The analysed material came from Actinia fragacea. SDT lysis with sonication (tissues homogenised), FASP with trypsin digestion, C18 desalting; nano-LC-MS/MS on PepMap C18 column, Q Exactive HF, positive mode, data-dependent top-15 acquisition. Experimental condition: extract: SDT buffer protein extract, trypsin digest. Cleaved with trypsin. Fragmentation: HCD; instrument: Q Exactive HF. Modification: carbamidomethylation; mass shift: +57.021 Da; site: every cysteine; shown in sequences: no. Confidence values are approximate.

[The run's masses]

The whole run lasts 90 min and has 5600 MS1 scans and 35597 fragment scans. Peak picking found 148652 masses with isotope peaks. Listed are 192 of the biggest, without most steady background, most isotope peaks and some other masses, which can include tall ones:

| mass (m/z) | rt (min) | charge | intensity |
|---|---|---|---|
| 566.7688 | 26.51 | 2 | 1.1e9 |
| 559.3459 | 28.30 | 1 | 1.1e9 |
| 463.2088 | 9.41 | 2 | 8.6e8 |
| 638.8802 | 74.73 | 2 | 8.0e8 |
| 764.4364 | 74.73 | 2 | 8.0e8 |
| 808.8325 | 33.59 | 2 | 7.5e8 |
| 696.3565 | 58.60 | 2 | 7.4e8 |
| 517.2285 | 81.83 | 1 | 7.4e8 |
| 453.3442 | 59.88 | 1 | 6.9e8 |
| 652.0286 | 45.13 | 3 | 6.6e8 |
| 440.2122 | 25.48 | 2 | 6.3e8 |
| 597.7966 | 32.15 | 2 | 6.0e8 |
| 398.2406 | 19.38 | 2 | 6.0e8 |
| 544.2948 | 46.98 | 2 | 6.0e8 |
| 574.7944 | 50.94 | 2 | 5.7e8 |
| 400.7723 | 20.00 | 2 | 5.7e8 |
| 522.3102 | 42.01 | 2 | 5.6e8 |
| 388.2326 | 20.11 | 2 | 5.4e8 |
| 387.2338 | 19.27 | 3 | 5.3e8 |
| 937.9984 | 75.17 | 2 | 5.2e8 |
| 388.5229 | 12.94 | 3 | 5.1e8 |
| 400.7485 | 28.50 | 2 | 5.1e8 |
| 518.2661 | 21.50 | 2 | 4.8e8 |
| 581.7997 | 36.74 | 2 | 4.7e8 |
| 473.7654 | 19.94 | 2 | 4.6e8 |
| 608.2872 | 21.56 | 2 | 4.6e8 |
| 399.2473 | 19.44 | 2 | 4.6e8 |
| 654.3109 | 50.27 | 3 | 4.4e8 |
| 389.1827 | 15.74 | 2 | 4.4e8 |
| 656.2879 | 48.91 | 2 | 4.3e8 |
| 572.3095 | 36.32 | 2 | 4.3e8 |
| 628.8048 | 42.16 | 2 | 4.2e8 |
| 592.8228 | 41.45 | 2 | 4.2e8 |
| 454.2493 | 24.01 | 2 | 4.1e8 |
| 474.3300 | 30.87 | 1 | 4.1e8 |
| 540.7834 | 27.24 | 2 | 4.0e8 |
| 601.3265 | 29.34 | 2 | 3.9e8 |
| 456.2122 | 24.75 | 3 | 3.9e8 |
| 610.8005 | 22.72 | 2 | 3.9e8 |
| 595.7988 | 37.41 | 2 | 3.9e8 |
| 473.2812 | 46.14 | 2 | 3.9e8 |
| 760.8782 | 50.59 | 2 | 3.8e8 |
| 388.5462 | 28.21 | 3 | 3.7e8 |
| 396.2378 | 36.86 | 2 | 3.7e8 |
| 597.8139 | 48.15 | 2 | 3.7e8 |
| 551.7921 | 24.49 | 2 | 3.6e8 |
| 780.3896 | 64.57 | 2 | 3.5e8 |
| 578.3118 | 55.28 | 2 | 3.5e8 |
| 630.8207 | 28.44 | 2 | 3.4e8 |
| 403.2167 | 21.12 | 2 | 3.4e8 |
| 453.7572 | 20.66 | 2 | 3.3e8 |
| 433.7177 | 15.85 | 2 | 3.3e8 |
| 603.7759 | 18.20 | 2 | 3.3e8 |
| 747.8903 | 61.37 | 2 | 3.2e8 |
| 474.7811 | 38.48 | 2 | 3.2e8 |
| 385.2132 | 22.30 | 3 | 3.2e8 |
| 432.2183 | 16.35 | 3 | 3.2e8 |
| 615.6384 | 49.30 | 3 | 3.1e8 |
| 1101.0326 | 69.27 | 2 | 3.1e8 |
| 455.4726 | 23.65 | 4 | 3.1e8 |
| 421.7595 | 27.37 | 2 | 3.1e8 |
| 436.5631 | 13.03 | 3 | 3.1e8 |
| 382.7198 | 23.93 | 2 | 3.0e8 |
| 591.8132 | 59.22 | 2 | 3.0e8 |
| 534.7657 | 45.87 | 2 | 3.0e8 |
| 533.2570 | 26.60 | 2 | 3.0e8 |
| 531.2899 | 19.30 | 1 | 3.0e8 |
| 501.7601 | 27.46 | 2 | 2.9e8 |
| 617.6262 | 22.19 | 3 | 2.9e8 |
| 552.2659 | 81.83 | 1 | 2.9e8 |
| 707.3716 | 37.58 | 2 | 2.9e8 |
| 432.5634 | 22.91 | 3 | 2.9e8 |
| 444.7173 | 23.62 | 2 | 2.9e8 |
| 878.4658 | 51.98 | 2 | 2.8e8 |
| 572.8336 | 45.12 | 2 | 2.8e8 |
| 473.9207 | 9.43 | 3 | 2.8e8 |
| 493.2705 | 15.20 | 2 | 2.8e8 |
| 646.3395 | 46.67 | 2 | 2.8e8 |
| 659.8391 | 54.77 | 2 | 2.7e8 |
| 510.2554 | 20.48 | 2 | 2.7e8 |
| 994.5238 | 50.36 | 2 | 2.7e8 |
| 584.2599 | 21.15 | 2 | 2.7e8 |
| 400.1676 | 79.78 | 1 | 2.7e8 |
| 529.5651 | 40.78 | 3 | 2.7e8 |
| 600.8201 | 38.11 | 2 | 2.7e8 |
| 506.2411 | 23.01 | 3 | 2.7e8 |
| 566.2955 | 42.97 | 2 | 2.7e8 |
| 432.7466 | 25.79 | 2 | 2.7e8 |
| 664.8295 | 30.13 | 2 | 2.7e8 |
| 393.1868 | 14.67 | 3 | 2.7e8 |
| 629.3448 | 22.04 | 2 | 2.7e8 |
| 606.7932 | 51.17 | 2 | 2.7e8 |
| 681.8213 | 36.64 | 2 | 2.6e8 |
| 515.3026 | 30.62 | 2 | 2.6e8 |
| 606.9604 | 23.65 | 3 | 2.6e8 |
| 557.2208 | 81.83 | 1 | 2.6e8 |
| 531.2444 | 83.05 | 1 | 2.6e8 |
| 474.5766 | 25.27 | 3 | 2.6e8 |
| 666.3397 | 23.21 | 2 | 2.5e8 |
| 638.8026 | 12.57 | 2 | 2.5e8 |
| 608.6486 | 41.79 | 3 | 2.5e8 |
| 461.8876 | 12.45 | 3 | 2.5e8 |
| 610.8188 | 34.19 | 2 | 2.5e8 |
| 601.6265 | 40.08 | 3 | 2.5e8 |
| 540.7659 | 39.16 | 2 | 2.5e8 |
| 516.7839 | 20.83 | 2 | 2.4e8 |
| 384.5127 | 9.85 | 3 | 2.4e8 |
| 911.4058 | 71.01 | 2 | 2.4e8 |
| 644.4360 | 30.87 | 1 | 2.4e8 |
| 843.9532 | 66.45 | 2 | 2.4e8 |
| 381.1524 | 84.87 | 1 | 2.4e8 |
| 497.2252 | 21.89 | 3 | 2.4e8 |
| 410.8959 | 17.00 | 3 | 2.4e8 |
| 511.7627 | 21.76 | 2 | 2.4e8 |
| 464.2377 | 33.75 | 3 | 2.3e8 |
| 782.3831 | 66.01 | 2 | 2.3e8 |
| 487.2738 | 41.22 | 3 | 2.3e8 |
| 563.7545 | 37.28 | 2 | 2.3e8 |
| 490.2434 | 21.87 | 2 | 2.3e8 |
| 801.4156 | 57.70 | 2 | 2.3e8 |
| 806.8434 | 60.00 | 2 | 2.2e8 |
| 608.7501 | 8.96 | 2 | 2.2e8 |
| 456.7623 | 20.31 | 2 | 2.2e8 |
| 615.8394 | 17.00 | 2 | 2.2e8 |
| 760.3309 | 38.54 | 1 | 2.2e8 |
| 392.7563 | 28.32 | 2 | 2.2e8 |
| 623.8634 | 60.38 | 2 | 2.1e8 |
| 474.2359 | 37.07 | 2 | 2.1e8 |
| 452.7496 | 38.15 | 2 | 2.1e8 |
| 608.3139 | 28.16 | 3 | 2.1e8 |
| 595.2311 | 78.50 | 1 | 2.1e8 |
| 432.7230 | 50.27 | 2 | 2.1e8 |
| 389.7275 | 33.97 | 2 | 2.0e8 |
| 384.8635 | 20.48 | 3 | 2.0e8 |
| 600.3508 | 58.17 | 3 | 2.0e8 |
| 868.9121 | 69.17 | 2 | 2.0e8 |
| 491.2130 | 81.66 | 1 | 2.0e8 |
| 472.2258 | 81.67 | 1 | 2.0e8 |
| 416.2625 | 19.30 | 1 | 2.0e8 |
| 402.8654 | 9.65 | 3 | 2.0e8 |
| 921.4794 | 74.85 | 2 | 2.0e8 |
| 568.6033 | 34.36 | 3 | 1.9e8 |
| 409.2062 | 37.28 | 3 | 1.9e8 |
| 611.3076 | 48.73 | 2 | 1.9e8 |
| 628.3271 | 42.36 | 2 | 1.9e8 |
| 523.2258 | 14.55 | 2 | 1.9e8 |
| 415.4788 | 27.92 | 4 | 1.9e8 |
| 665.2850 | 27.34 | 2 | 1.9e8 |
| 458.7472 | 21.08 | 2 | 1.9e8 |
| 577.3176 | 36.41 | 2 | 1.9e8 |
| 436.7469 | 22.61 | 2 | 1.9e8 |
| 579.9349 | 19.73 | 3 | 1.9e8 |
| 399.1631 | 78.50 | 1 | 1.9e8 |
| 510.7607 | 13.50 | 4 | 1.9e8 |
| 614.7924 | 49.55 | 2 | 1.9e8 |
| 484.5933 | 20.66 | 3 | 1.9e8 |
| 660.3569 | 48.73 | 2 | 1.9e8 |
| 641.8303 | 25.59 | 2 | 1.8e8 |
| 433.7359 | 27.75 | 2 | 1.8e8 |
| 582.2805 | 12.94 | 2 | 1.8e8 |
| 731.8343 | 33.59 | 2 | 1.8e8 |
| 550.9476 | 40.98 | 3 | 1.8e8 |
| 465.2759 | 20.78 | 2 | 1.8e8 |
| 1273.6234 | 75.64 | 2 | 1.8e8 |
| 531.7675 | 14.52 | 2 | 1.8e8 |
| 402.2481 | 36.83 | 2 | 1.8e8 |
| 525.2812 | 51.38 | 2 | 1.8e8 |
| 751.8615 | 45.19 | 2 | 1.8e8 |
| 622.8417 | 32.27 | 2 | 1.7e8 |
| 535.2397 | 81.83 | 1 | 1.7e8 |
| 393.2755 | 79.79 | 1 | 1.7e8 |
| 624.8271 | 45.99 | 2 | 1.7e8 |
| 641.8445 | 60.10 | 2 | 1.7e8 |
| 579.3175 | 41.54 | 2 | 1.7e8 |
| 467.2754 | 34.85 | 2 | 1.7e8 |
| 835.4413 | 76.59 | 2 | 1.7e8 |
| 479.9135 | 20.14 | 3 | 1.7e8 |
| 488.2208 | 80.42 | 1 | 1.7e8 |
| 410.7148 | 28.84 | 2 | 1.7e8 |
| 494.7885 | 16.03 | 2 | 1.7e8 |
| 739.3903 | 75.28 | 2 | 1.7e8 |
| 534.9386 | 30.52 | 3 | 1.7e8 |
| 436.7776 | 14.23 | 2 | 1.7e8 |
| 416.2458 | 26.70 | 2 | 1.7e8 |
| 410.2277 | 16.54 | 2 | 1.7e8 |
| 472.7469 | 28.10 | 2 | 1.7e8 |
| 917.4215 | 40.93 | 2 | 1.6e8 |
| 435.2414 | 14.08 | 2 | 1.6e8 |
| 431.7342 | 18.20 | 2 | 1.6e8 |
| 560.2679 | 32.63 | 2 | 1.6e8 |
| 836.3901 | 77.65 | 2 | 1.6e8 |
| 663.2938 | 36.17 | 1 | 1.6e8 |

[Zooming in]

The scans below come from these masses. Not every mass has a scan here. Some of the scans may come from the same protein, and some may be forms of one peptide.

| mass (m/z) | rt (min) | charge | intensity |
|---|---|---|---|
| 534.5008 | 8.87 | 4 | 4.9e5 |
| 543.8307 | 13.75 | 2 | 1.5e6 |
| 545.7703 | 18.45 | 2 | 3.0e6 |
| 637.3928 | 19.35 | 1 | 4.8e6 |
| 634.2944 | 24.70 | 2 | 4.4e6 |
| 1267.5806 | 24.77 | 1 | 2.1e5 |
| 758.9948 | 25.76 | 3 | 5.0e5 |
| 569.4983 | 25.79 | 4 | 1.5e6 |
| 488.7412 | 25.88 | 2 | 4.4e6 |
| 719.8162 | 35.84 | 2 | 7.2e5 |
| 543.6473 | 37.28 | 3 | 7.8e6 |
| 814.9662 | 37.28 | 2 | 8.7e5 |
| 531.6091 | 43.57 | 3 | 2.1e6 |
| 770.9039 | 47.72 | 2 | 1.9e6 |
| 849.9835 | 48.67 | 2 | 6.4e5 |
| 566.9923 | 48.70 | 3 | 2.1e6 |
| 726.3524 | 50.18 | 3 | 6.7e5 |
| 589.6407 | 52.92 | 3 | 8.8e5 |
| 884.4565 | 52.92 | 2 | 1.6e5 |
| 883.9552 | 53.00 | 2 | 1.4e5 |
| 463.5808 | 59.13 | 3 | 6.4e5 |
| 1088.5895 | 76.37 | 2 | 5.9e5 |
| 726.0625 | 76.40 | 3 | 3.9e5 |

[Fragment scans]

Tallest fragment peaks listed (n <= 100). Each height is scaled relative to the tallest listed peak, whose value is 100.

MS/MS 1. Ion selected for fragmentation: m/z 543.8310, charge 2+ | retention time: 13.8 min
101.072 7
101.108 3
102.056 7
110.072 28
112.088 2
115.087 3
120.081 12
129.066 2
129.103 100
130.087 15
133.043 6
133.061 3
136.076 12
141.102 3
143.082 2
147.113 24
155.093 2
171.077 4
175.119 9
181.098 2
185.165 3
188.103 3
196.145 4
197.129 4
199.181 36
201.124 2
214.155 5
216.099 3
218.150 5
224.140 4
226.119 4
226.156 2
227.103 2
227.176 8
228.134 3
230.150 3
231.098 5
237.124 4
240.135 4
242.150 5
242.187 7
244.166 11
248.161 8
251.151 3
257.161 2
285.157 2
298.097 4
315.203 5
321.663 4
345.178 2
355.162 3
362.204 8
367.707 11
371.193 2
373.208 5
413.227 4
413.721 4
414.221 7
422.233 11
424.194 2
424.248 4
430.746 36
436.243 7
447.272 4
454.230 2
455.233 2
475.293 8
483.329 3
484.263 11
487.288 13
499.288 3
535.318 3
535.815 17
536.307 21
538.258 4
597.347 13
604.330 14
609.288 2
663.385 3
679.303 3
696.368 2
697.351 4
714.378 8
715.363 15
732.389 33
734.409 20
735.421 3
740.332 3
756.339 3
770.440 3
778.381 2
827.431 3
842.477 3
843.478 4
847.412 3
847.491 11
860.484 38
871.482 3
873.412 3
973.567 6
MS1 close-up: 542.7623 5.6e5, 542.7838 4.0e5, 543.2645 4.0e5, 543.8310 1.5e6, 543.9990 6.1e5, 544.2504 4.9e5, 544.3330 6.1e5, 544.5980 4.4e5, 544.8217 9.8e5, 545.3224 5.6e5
Top candidate: LLKQELNTK [99%]
Identified fragments: 147.113 (y1), 248.161 (y2), 362.204 (y3), 604.330 (y5), 732.389 (y6), 860.484 (y7), 430.746 (y7++), 973.567 (y8), 487.288 (y8++), 227.176 (b2), 483.329 (b4), 129.103 (y1-H2O), 130.087 (y1-NH3), 230.150 (y2-H2O), 345.178 (y3-NH3), 714.378 (y6-H2O), 715.363 (y6-NH3), 842.477 (y7-H2O), 422.233 (y7-NH3++), 199.181 (a2), 535.318 (prec-NH3++), 371.193 (QEL internal), 499.288 (LKQE internal), 101.072 (imm. Q), 101.108 (imm. K), 102.056 (imm. E)

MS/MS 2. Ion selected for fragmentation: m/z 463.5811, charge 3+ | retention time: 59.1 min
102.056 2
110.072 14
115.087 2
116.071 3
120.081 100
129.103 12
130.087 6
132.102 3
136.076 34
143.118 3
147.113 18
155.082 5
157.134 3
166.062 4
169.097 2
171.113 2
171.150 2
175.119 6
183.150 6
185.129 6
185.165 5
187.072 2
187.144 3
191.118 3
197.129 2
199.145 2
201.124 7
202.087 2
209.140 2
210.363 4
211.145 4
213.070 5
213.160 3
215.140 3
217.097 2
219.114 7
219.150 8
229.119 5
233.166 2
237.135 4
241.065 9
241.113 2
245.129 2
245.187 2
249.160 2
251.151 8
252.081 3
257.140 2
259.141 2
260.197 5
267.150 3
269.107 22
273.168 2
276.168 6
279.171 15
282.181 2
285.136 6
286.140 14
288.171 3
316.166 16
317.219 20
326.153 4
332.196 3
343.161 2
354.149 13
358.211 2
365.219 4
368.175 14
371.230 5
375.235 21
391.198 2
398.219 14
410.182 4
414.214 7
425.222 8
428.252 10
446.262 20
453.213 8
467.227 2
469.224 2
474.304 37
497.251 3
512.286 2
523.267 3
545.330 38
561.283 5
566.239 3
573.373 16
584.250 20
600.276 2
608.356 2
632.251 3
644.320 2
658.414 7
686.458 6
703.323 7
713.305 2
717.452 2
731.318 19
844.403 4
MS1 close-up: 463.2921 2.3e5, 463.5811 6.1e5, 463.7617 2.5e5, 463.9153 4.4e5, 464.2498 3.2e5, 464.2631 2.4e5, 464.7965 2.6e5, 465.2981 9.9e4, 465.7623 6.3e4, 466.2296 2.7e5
Top candidate: MHVTDFLVEGLK [99%]
Identified fragments: 147.113 (y1), 260.197 (y2), 317.219 (y3), 446.262 (y4), 545.330 (y5), 273.168 (y5++), 658.414 (y6), 269.107 (b2), 368.175 (b3), 469.224 (b4), 584.250 (b5), 731.318 (b6), 844.403 (b7), 129.103 (y1-H2O), 130.087 (y1-NH3), 428.252 (y4-H2O), 566.239 (b5-H2O), 713.305 (b6-H2O), 241.113 (a2), 703.323 (a6), 143.118 (GL-CO internal), 171.113 (GL internal), 185.165 (LV-CO internal), 187.072 (EG internal), 201.124 (VT internal), 209.140 (HV-CO internal), 213.160 (LV internal), 229.119 (VE internal), 237.135 (HV internal), 286.140 (VEG internal), 453.213 (HVTD internal), 102.056 (imm. E), 110.072 (imm. H), 120.081 (imm. F)

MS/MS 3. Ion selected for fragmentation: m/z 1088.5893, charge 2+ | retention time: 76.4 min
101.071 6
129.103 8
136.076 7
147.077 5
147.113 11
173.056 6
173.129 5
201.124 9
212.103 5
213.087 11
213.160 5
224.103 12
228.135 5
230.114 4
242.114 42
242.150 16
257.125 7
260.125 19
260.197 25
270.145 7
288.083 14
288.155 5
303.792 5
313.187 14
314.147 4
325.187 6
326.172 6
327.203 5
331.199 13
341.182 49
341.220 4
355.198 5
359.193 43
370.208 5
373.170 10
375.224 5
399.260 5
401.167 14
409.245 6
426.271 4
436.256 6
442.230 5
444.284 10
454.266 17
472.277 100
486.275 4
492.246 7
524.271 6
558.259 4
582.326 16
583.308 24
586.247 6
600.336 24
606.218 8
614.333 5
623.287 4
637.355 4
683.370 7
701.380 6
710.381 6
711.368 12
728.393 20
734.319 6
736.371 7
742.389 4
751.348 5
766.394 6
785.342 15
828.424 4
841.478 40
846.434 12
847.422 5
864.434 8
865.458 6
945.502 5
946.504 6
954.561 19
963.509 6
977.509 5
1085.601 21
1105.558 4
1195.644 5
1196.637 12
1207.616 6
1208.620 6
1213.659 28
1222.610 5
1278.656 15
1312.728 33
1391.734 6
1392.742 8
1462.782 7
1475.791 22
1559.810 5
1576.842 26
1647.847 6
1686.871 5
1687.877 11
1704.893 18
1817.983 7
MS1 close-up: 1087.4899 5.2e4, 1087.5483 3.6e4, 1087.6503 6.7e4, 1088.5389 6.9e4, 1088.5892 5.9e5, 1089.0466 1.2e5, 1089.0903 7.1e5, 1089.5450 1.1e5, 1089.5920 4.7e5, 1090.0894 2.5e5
Top candidate: ASTVIQTYVQMILQQPDLK [99%]
Identified fragments: 147.113 (y1), 260.197 (y2), 375.224 (y3), 728.393 (y6), 841.478 (y7), 954.561 (y8), 1085.601 (y9), 1213.659 (y10), 1312.728 (y11), 1475.791 (y12), 1817.983 (y15), 260.125 (b3), 359.193 (b4), 472.277 (b5), 600.336 (b6), 701.380 (b7), 963.509 (b9), 1222.610 (b11), 1576.842 (b14), 1704.893 (b15), 129.103 (y1-H2O), 710.381 (y6-H2O), 711.368 (y6-NH3), 1195.644 (y10-H2O), 1196.637 (y10-NH3), 242.114 (b3-H2O), 341.182 (b4-H2O), 454.266 (b5-H2O), 582.326 (b6-H2O), 583.308 (b6-NH3), 683.370 (b7-H2O), 846.434 (b8-H2O), 847.422 (b8-NH3), 945.502 (b9-H2O), 1559.810 (b14-NH3), 1686.871 (b15-H2O), 1687.877 (b15-NH3), 331.199 (a4), 444.284 (a5), 173.129 (TV-CO internal), 201.124 (TV internal), 212.103 (QT-H2O internal), 213.087 (PD internal), 213.160 (VI internal), 228.135 (VQ internal), 230.114 (QT internal), 242.150 (IQ internal), 257.125 (QQ internal), 270.145 (STV-H2O internal), 288.155 (STV internal), 326.172 (PDL internal), 341.220 (VIQ internal), 370.208 (LQQ internal), 486.275 (QMIL internal), 492.246 (QTYV internal), 101.071 (imm. Q), 136.076 (imm. Y)

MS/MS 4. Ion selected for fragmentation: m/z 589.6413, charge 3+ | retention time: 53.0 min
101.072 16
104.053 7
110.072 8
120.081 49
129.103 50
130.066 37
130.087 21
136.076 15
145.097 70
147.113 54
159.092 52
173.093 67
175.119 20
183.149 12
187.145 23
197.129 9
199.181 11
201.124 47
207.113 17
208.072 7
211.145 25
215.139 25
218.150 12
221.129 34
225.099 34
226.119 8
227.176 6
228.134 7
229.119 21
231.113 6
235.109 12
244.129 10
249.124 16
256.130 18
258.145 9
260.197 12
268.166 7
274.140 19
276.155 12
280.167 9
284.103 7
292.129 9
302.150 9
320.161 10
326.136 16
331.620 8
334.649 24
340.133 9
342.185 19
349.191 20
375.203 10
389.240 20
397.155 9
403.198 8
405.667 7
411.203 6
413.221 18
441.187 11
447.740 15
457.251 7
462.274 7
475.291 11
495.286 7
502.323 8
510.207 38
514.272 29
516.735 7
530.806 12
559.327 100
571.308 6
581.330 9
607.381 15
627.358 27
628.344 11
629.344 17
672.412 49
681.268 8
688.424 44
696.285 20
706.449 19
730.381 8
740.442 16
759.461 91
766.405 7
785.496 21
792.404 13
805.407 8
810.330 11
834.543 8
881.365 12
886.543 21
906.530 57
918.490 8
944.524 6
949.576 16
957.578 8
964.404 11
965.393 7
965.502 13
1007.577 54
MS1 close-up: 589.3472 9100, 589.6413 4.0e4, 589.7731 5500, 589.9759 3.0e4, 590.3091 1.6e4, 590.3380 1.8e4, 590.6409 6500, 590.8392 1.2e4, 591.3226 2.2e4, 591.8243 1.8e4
Top candidate: SHGNNWNATILPLMAK [99%]
Identified fragments: 147.113 (y1), 218.150 (y2), 349.191 (y3), 462.274 (y4), 559.327 (y5), 280.167 (y5++), 672.412 (y6), 785.496 (y7), 886.543 (y8), 957.578 (y9), 225.099 (b2), 510.207 (b5), 696.285 (b6), 810.330 (b7), 405.667 (b7++), 881.365 (b8), 441.187 (b8++), 129.103 (y1-H2O), 130.087 (y1-NH3), 201.124 (y2-NH3), 340.133 (b6-NH3++), 397.155 (b7-NH3++), 964.404 (b9-H2O), 965.393 (b9-NH3), 342.185 (PLM internal), 413.221 (PLMA internal), 104.053 (imm. M), 110.072 (imm. H), 159.092 (imm. W)
Likely co-fragmented peptide: TATFAVSILEK (2+, m/z 590.34): 173.093 (b2), 274.140 (b3), 276.155 (y2), 389.240 (y3), 502.323 (y4), 688.424 (y6), 759.461 (y7), 906.530 (y8), 1007.577 (y9)

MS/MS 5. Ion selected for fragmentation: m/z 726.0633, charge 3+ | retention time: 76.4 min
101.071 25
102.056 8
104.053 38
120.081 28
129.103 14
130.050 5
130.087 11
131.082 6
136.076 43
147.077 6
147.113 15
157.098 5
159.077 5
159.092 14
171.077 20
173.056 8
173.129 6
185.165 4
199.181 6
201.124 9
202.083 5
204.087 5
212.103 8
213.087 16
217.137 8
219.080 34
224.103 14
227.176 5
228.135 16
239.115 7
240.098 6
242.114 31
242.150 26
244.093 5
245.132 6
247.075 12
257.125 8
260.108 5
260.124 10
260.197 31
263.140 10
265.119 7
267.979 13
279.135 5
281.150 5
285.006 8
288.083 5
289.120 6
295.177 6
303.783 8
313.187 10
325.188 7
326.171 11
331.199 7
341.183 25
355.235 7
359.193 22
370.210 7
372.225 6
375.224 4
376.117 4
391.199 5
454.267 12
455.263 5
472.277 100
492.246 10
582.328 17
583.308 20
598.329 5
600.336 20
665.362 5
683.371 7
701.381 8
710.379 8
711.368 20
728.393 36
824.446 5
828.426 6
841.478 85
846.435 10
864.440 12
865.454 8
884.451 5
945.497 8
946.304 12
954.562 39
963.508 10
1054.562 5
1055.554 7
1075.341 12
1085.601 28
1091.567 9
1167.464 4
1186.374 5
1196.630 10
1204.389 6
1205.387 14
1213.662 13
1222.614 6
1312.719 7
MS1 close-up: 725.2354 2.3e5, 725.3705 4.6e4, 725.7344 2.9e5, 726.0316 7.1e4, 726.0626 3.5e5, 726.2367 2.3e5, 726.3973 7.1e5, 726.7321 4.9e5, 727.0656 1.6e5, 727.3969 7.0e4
The same neutral mass as scan 3, in a different charge state and at about the same time. Shared peaks include that scan's y2, y3, y6, y7, y8, y9, y10 and y11.
Top candidate: ASTVIQTYVQMILQQPDLK [99%]
Identified fragments: 147.113 (y1), 260.197 (y2), 375.224 (y3), 728.393 (y6), 841.478 (y7), 954.562 (y8), 1085.601 (y9), 1213.662 (y10), 1312.719 (y11), 159.077 (b2), 260.124 (b3), 359.193 (b4), 472.277 (b5), 600.336 (b6), 701.381 (b7), 864.440 (b8), 963.508 (b9), 1091.567 (b10), 1222.614 (b11), 129.103 (y1-H2O), 130.087 (y1-NH3), 710.379 (y6-H2O), 711.368 (y6-NH3), 824.446 (y7-NH3), 1196.630 (y10-NH3), 598.329 (y10-H2O++), 242.114 (b3-H2O), 341.183 (b4-H2O), 454.267 (b5-H2O), 582.328 (b6-H2O), 583.308 (b6-NH3), 683.371 (b7-H2O), 846.435 (b8-H2O), 945.497 (b9-H2O), 131.082 (a2), 331.199 (a4), 173.129 (TV-CO internal), 199.181 (IL-CO internal), 201.124 (TV internal), 213.087 (PD internal), 217.137 (MI-CO internal), 227.176 (IL internal), 228.135 (VQ internal), 242.150 (IQ internal), 245.132 (MI internal), 257.125 (QQ internal), 260.108 (QM internal), 263.140 (YV internal), 265.119 (TY internal), 326.171 (PDL internal), 355.235 (ILQ internal), 370.210 (LQQ internal), 391.199 (YVQ internal), 492.246 (QTYV internal), 101.071 (imm. Q), 104.053 (imm. M), 136.076 (imm. Y)

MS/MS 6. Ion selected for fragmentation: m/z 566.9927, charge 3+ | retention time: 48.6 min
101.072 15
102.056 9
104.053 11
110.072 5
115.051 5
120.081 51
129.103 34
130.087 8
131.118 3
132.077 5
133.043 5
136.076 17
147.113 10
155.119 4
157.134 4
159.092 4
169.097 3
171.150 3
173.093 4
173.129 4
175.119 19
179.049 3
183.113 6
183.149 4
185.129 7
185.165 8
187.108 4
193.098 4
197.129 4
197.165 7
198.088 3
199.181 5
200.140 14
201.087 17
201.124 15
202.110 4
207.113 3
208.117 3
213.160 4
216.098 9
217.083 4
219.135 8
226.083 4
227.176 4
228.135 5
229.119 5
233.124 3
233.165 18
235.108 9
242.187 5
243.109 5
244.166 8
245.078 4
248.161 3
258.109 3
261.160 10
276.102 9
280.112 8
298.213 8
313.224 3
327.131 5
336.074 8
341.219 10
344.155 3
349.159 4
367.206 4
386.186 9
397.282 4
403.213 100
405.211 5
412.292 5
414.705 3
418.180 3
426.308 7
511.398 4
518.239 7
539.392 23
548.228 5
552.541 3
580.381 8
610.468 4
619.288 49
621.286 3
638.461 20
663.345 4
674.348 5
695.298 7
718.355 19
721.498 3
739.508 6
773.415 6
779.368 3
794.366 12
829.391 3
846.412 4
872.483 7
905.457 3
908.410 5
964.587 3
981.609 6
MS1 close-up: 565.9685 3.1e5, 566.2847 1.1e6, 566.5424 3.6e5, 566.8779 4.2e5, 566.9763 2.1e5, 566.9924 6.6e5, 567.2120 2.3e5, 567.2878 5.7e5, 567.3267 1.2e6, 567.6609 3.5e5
Top candidate: KLALLVTNQVTDPMR [99%]
Identified fragments: 175.119 (y1), 403.213 (y3), 202.110 (y3++), 518.239 (y4), 619.288 (y5), 718.355 (y6), 846.412 (y7), 242.187 (b2), 313.224 (b3), 426.308 (b4), 539.392 (b5), 638.461 (b6), 739.508 (b7), 981.609 (b9), 386.186 (y3-NH3), 829.391 (y7-NH3), 414.705 (y7-H2O++), 721.498 (b7-H2O), 964.587 (b9-NH3), 511.398 (a5), 610.468 (a6), 298.213 (LAL internal), 344.155 (TNQ internal), 397.282 (ALLV internal), 101.072 (imm. Q), 104.053 (imm. M)

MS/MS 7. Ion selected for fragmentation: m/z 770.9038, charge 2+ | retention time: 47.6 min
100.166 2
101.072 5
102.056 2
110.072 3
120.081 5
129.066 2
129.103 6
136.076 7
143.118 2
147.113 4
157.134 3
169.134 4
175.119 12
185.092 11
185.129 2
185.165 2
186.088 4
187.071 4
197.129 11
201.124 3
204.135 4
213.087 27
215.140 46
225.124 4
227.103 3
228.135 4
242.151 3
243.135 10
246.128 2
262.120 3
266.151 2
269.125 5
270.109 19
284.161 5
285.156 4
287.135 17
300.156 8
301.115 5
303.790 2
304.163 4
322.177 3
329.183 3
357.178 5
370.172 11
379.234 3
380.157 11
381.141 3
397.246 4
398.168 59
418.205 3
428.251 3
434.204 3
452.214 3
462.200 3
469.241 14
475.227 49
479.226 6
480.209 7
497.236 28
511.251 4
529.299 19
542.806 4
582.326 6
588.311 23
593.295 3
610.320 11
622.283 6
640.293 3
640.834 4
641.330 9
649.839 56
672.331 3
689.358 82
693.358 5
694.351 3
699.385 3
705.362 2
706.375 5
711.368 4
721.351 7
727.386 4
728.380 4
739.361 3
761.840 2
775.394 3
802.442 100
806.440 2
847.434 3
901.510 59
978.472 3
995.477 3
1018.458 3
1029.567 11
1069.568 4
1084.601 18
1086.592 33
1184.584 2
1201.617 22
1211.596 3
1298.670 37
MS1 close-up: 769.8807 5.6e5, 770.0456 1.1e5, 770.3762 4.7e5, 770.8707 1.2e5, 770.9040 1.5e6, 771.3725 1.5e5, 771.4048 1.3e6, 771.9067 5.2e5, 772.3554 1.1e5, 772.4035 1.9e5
Top candidate: unidentified

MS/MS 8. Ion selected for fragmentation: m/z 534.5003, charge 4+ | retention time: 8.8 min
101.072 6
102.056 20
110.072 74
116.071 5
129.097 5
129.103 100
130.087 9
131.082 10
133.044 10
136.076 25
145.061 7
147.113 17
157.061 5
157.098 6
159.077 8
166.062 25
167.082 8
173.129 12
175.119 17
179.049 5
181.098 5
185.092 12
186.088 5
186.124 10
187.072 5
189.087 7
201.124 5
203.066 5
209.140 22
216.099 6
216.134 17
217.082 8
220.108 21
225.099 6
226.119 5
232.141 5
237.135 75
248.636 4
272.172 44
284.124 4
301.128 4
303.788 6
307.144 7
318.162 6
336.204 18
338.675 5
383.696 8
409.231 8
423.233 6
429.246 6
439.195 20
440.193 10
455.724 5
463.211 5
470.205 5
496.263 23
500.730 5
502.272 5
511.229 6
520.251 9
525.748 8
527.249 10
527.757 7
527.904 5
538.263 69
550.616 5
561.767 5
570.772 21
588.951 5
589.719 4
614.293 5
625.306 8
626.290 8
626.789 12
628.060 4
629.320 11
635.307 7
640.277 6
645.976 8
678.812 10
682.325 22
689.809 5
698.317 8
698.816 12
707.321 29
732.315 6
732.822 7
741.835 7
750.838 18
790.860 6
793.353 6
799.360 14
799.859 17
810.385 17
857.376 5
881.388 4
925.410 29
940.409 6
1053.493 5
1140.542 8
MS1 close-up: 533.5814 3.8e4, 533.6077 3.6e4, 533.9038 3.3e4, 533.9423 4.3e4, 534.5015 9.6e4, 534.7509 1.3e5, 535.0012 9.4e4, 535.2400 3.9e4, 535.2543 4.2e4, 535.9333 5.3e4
Top candidate: VHVSDPSGSESKDQGESHPR [99%]
Identified fragments: 175.119 (y1), 272.172 (y2), 409.231 (y3), 496.263 (y4), 248.636 (y4++), 625.306 (y5), 682.325 (y6), 810.385 (y7), 925.410 (y8), 463.211 (y8++), 1140.542 (y10), 570.772 (y10++), 678.812 (y12++), 707.321 (y13++), 750.838 (y14++), 799.360 (y15++), 237.135 (b2), 336.204 (b3), 423.233 (b4), 538.263 (b5), 318.162 (b6++), 793.353 (y7-NH3), 561.767 (y10-H2O++), 626.290 (y11-H2O++), 626.789 (y11-NH3++), 698.317 (y13-H2O++), 698.816 (y13-NH3++), 741.835 (y14-H2O++), 790.860 (y15-NH3++), 520.251 (b5-H2O), 209.140 (a2), 145.061 (SG internal), 157.098 (PS-CO internal), 159.077 (GE-CO internal), 167.082 (PS-H2O internal), 185.092 (PS internal), 186.088 (QG internal), 187.072 (GE internal), 189.087 (SE-CO internal), 203.066 (SD internal), 216.134 (SK internal), 217.082 (SE internal), 225.099 (SH internal), 439.195 (HVSD internal), 101.072 (imm. Q), 102.056 (imm. E), 110.072 (imm. H), 799.859 (y15++ isotope)

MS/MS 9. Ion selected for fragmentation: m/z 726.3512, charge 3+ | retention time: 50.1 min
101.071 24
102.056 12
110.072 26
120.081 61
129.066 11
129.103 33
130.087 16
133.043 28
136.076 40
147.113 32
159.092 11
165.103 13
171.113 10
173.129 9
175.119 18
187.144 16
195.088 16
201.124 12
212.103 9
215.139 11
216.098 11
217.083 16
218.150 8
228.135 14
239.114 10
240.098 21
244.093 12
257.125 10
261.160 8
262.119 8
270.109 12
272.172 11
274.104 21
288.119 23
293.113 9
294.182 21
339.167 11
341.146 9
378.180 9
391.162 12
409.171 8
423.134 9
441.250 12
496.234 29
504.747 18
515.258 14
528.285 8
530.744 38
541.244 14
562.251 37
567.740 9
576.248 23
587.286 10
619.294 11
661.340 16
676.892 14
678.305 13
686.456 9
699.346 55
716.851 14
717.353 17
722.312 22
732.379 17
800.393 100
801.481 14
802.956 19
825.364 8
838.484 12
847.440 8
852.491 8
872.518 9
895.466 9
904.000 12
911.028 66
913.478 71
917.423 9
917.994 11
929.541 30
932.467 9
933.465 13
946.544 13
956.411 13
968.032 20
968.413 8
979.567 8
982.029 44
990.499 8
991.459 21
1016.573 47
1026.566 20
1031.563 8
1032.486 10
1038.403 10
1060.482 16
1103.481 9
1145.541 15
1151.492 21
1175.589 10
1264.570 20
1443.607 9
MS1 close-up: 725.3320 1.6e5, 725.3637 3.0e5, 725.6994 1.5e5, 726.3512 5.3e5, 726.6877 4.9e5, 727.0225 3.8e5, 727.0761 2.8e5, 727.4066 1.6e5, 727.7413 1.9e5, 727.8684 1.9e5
Top candidate: IGPQHQAGSDCLLTGNSFFK [90%]
Identified fragments: 147.113 (y1), 294.182 (y2), 441.250 (y3), 528.285 (y4), 699.346 (y6), 800.393 (y7), 913.478 (y8), 1026.566 (y9), 1032.486 (y19++), 171.113 (b2), 661.340 (b6), 732.379 (b7), 991.459 (b10), 496.234 (b10++), 1151.492 (b11), 576.248 (b11++), 1264.570 (b12), 129.103 (y1-H2O), 130.087 (y1-NH3), 895.466 (y8-H2O), 567.740 (b11-NH3++), 216.098 (AGS internal), 257.125 (QAG internal), 619.294 (PQHQAG internal), 101.071 (imm. Q), 110.072 (imm. H), 120.081 (imm. F), 133.043 (imm. C(cam))

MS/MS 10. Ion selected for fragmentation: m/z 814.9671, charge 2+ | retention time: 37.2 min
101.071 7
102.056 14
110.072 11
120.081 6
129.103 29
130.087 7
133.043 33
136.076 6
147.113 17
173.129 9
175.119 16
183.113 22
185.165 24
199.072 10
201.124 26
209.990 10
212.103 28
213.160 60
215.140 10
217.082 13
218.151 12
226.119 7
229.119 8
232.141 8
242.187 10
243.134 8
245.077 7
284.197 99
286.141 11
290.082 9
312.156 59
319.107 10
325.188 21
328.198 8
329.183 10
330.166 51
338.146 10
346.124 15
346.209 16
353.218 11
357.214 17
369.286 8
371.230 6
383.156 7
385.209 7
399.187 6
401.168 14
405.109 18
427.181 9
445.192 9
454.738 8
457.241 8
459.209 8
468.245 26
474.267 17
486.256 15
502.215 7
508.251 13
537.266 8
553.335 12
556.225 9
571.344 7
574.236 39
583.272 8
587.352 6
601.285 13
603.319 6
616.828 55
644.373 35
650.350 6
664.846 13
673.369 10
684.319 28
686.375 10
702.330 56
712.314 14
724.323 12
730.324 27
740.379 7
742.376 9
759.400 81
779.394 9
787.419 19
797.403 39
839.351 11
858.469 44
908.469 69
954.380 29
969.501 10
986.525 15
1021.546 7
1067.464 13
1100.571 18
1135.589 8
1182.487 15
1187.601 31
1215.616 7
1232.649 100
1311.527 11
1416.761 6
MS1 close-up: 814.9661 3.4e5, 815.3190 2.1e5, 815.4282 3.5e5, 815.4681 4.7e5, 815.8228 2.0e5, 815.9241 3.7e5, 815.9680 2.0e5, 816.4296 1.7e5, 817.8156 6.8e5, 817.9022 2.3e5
Top candidate: LVALPNLPAHQQTAR [99%]
Identified fragments: 175.119 (y1), 603.319 (y5), 740.379 (y6), 908.469 (y8), 454.738 (y8++), 1021.546 (y9), 1135.589 (y10), 1232.649 (y11), 616.828 (y11++), 673.369 (y12++), 1416.761 (y13), 213.160 (b2), 284.197 (b3), 1215.616 (y11-NH3), 185.165 (a2), 325.188 (LPN internal), 101.071 (imm. Q), 110.072 (imm. H)

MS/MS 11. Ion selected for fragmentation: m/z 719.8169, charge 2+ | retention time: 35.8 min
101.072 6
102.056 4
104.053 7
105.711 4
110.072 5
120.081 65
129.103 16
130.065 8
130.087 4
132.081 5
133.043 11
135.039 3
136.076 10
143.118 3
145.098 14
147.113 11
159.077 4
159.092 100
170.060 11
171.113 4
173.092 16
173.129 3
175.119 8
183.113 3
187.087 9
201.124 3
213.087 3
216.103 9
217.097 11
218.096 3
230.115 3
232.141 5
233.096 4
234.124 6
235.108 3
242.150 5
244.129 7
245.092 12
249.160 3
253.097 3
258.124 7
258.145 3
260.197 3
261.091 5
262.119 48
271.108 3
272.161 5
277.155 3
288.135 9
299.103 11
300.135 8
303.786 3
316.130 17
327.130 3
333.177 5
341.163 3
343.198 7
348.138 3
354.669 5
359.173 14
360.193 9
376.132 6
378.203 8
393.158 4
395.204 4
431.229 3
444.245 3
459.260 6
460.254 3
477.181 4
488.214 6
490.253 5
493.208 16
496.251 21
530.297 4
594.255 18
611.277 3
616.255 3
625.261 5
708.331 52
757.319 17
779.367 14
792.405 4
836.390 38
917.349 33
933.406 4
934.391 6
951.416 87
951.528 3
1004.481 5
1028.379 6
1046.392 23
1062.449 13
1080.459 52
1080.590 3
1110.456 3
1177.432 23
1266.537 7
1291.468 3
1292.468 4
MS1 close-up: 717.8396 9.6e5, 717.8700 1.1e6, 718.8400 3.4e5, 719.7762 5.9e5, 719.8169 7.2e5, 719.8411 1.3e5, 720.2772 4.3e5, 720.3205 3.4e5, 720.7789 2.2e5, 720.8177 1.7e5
Top candidate: TAWEN[+0.9840]GAPDYTGR [98%]
Identified fragments: 175.119 (y1), 232.141 (y2), 496.251 (y4), 611.277 (y5), 708.331 (y6), 354.669 (y6++), 779.367 (y7), 836.390 (y8), 951.416 (y9), 1080.459 (y10), 1266.537 (y11), 173.092 (b2), 359.173 (b3), 488.214 (b4), 594.255 (y5-NH3), 933.406 (y9-H2O), 934.391 (y9-NH3), 1062.449 (y10-H2O), 625.261 (y11-NH3++), 341.163 (b3-H2O), 145.098 (a2), 159.077 (TG internal), 213.087 (PD internal), 258.124 (AW internal), 288.135 (WE-CO internal), 316.130 (WE internal), 102.056 (imm. E), 136.076 (imm. Y), 159.092 (imm. W)

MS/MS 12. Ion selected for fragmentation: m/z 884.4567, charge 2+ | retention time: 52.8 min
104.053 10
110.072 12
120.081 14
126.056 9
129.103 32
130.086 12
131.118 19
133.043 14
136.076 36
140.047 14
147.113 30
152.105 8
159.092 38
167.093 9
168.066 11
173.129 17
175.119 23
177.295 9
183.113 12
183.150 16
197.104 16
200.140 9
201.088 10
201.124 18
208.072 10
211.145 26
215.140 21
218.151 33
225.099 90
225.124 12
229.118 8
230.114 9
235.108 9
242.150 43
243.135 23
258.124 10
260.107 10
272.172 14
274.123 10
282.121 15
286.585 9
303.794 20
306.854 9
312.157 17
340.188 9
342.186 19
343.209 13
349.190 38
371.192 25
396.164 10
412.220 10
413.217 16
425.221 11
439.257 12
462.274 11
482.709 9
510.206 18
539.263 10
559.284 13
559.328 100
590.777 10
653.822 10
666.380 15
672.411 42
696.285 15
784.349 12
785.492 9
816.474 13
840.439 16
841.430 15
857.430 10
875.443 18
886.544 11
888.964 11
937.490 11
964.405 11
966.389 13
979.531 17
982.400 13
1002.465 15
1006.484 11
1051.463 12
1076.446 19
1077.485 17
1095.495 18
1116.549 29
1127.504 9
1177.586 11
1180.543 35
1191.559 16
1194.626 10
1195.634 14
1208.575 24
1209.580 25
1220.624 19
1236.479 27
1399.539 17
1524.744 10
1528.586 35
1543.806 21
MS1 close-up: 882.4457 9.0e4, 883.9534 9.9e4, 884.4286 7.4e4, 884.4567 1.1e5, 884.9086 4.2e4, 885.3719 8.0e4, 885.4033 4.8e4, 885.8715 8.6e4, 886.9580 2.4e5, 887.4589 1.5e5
Top candidate: SHGNNWNATILPLMAK picked at isotope +1 [99%]
Identified fragments: 147.113 (y1), 218.151 (y2), 349.190 (y3), 462.274 (y4), 559.328 (y5), 672.411 (y6), 785.492 (y7), 886.544 (y8), 840.439 (y15++), 225.099 (b2), 282.121 (b3), 396.164 (b4), 510.206 (b5), 696.285 (b6), 1095.495 (b10), 1208.575 (b11), 129.103 (y1-H2O), 130.086 (y1-NH3), 200.140 (y2-H2O), 201.124 (y2-NH3), 964.405 (b9-H2O), 482.709 (b9-H2O++), 1077.485 (b10-H2O), 1191.559 (b11-NH3), 197.104 (a2), 875.443 (prec-NH3++), 342.186 (PLM internal), 104.053 (imm. M), 110.072 (imm. H), 159.092 (imm. W), 1209.580 (b11 isotope)

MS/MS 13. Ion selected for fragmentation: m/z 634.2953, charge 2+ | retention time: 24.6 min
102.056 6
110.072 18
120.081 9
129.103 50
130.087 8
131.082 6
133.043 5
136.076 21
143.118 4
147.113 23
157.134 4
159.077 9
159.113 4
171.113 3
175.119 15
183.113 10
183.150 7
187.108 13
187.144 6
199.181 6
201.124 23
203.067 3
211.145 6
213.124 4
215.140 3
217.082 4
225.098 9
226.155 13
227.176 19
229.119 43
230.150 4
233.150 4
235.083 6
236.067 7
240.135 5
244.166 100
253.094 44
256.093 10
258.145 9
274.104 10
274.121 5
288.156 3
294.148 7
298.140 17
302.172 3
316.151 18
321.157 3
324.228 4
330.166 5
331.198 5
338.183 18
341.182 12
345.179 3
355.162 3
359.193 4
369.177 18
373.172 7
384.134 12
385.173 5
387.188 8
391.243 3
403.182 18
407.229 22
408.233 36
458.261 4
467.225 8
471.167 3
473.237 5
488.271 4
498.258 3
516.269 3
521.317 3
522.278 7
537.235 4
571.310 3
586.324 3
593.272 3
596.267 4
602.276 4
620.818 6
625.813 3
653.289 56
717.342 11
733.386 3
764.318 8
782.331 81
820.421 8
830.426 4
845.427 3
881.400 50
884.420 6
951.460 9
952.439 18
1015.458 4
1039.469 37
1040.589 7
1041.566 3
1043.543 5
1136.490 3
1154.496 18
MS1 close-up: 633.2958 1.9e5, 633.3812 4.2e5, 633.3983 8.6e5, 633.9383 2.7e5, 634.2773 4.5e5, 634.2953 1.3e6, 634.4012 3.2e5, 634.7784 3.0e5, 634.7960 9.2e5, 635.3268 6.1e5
Top candidate: LDSAVEGQ[+0.9840]EYR [99%]
Identified fragments: 175.119 (y1), 338.183 (y2), 467.225 (y3), 596.267 (y4), 653.289 (y5), 782.331 (y6), 881.400 (y7), 952.439 (y8), 1039.469 (y9), 1154.496 (y10), 229.119 (b2), 316.151 (b3), 387.188 (b4), 321.157 (y2-NH3), 764.318 (y6-H2O), 1136.490 (y10-H2O), 298.140 (b3-H2O), 369.177 (b4-H2O), 201.124 (a2), 288.156 (a3), 359.193 (a4), 240.135 (SAV-H2O internal), 256.093 (DSA-H2O internal), 258.145 (SAV internal), 274.104 (DSA internal), 373.172 (DSAV internal), 102.056 (imm. E), 136.076 (imm. Y)

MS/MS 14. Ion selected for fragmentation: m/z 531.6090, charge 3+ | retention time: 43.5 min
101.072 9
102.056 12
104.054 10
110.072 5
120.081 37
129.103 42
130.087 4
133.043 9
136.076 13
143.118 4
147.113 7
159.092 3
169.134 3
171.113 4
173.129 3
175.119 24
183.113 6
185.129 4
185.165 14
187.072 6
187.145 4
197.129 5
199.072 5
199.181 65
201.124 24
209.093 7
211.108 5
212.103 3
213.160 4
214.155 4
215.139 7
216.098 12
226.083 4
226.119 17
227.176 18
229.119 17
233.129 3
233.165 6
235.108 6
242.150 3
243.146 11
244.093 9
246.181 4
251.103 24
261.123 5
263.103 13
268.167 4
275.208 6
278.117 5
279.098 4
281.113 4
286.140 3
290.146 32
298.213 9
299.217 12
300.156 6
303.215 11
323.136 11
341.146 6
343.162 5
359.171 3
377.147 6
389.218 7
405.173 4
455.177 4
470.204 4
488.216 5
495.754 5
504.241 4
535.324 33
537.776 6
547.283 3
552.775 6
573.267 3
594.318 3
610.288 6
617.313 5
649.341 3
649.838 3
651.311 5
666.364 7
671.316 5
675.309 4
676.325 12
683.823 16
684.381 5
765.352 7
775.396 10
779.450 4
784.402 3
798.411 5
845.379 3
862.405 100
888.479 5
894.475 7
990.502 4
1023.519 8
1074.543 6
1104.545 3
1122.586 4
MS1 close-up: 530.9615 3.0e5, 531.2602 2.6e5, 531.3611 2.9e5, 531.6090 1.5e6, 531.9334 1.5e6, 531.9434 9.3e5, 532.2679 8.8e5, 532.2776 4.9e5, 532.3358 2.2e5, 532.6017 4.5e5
Top candidate: IIFDNKPNFVDDR [99%]
Identified fragments: 175.119 (y1), 290.146 (y2), 405.173 (y3), 504.241 (y4), 651.311 (y5), 765.352 (y6), 862.405 (y7), 990.502 (y8), 495.754 (y8++), 1104.545 (y9), 552.775 (y9++), 610.288 (y10++), 683.823 (y11++), 227.176 (b2), 845.379 (y7-NH3), 675.309 (y11-NH3++), 199.181 (a2), 359.171 (PNF internal), 377.147 (FDN internal), 573.267 (PNFVD internal), 120.081 (imm. F)

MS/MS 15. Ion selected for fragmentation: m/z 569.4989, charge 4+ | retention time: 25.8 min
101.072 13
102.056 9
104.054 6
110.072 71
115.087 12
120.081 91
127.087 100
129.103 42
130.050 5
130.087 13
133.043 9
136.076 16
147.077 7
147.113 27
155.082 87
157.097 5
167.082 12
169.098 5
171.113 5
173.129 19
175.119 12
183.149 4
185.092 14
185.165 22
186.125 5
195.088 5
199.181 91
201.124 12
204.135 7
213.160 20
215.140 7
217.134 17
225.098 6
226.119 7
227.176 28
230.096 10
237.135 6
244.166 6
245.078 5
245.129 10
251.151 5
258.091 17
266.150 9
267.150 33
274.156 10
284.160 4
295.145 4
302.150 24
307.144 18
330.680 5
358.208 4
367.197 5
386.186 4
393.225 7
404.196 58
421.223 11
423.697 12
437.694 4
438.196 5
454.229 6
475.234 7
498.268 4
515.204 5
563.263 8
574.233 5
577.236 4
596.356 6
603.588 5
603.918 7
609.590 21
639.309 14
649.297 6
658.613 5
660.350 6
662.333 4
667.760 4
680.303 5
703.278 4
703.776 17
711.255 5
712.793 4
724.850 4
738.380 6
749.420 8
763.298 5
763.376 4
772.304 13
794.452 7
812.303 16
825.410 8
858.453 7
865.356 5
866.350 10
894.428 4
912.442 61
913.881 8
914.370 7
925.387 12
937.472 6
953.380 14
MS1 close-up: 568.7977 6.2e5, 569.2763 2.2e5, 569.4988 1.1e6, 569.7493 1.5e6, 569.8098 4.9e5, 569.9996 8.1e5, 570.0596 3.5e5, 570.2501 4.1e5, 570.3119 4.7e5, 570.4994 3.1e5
Top candidate: GPFFPSVHSGDGHSGCSSAPCK [99%]
Identified fragments: 147.113 (y1), 307.144 (y2), 404.196 (y3), 475.234 (y4), 649.297 (y6), 866.350 (y8), 953.380 (y9), 574.233 (y11++), 703.776 (y14++), 772.304 (y15++), 515.204 (y15+++), 865.356 (y17++), 577.236 (y17+++), 913.881 (y18++), 609.590 (y18+++), 658.613 (y19+++), 155.082 (b2), 302.150 (b3), 129.103 (y1-H2O), 130.087 (y1-NH3), 386.186 (y3-H2O), 763.298 (y15-H2O++), 127.087 (a2), 274.156 (a3), 157.097 (PS-CO internal), 167.082 (PS-H2O internal), 169.098 (AP internal), 185.092 (PS internal), 195.088 (GH internal), 217.134 (PF-CO internal), 225.098 (HS internal), 230.096 (PC-CO internal), 237.135 (VH internal), 245.129 (PF internal), 258.091 (PC internal), 266.150 (PSV-H2O internal), 267.150 (FF-CO internal), 284.160 (PSV internal), 295.145 (FF internal), 421.223 (PSVH internal), 110.072 (imm. H), 120.081 (imm. F), 133.043 (imm. C(cam))
Likely co-fragmented peptide: LISSVANSYGK (2+, m/z 569.81): 204.135 (y2), 227.176 (b2), 367.197 (y3), 454.229 (y4), 639.309 (y6), 738.380 (y7), 825.410 (y8), 912.442 (y9)

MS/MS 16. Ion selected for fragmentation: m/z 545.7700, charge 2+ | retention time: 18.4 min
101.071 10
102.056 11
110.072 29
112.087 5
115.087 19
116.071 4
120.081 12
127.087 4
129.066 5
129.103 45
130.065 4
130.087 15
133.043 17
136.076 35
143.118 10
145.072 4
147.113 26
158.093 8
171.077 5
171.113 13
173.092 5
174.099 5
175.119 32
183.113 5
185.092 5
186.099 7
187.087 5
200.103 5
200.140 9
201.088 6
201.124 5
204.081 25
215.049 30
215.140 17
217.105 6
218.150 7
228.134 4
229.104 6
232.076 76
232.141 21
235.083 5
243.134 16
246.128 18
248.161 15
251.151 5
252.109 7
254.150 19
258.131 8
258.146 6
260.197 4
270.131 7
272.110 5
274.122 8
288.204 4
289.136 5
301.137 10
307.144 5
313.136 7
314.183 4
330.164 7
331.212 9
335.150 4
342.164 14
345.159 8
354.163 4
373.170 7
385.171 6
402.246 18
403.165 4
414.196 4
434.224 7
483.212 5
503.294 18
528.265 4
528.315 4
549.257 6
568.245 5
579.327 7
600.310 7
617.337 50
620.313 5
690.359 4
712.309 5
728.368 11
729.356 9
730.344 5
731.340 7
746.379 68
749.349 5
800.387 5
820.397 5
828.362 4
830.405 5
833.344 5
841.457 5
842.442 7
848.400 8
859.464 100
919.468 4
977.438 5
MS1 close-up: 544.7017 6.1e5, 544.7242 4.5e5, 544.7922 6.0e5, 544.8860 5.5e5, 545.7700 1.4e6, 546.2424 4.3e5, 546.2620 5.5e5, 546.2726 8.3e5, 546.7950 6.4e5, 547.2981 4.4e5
Top candidate: ACLENTAVGR [99%]
Identified fragments: 175.119 (y1), 232.141 (y2), 331.212 (y3), 402.246 (y4), 503.294 (y5), 617.337 (y6), 746.379 (y7), 859.464 (y8), 232.076 (b2), 345.159 (b3), 158.093 (y1-NH3), 314.183 (y3-NH3), 600.310 (y6-NH3), 728.368 (y7-H2O), 729.356 (y7-NH3), 841.457 (y8-H2O), 842.442 (y8-NH3), 204.081 (a2), 228.134 (AVG internal), 403.165 (CLE internal), 102.056 (imm. E), 112.087 (imm. R-NH3), 133.043 (imm. C(cam))

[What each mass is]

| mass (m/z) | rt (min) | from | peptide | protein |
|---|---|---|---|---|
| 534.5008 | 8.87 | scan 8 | VHVSDPSGSESKDQGESHPR | Inactive rhomboid protein 1-like isoform X1 (A0A6P8HNC9) |
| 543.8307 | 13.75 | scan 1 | LLKQELNTK | protein-ribulosamine 3-kinase (A0A6P8H884) |
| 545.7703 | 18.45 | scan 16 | ACLENTAVGR | Uncharacterized protein LOC116306372 (A0A6P8IYN0) |
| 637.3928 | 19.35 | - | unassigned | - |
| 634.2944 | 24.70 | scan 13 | LDSAVEGQ[+0.9840]EYR | glycogenin glucosyltransferase (A0A6P8HJB6) |
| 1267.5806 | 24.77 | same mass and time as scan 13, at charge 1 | LDSAVEGQ[+0.9840]EYR | glycogenin glucosyltransferase (A0A6P8HJB6) |
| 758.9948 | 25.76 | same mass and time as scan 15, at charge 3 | GPFFPSVHSGDGHSGCSSAPCK | Uncharacterized protein LOC116304557 (A0A6P8IVN6) |
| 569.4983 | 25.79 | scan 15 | GPFFPSVHSGDGHSGCSSAPCK | Uncharacterized protein LOC116304557 (A0A6P8IVN6) |
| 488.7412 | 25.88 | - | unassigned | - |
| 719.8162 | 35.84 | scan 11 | TAWEN[+0.9840]GAPDYTGR | glycogenin glucosyltransferase (A0A6P8HJB6) |
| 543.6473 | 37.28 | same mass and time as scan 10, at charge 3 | LVALPNLPAHQQTAR | Uncharacterized protein LOC116300823 (A0A6P8IFX5) |
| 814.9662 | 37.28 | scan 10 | LVALPNLPAHQQTAR | Uncharacterized protein LOC116300823 (A0A6P8IFX5) |
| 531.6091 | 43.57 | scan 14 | IIFDNKPNFVDDR | Uncharacterized protein LOC116306372 (A0A6P8IYN0) |
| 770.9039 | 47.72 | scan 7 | unassigned | - |
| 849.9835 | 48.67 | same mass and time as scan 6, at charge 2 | KLALLVTNQVTDPMR | glycogenin glucosyltransferase (A0A6P8HJB6) |
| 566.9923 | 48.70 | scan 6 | KLALLVTNQVTDPMR | glycogenin glucosyltransferase (A0A6P8HJB6) |
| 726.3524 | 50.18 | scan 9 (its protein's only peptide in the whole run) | IGPQHQAGSDCLLTGNSFFK | poly(A)-specific ribonuclease (A0A6P8HL31) (rests on one peptide) |
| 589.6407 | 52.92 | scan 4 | SHGNNWNATILPLMAK | Uncharacterized protein LOC116300823 (A0A6P8IFX5) |
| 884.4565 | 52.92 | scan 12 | SHGNNWNATILPLMAK picked at isotope +1 | Uncharacterized protein LOC116300823 (A0A6P8IFX5) |
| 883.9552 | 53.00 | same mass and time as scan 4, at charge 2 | SHGNNWNATILPLMAK | Uncharacterized protein LOC116300823 (A0A6P8IFX5) |
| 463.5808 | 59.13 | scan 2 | MHVTDFLVEGLK | Uncharacterized protein LOC116304557 (A0A6P8IVN6) |
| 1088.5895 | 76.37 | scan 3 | ASTVIQTYVQMILQQPDLK | a variant or close relative of Uncharacterized protein LOC116300823 (A0A6P8IFX5) |
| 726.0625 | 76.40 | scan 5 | ASTVIQTYVQMILQQPDLK | a variant or close relative of Uncharacterized protein LOC116300823 (A0A6P8IFX5) |

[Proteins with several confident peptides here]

- Scans 2 and 15: 2 peptides of Uncharacterized protein LOC116304557 (LOC116304557, A0A6P8IVN6, Actinia tenebrosa). These scans cover residues 247-258 and 300-321 of its 357 residues.
- Scans 3, 4, 5, 10 and 12: 3 peptides of Uncharacterized protein LOC116300823 (LOC116300823, A0A6P8IFX5, Actinia tenebrosa) or of its close relatives.
- Scans 6, 11 and 13: 3 peptides of glycogenin glucosyltransferase (LOC116291870, A0A6P8HJB6, Actinia tenebrosa). These scans cover residues 39-53, 405-417 and 427-437 of its 446 residues.
- Scans 14 and 16: 2 peptides of Uncharacterized protein LOC116306372 (LOC116306372, A0A6P8IYN0, Actinia tenebrosa). These scans cover residues 270-282 and 674-683 of its 751 residues.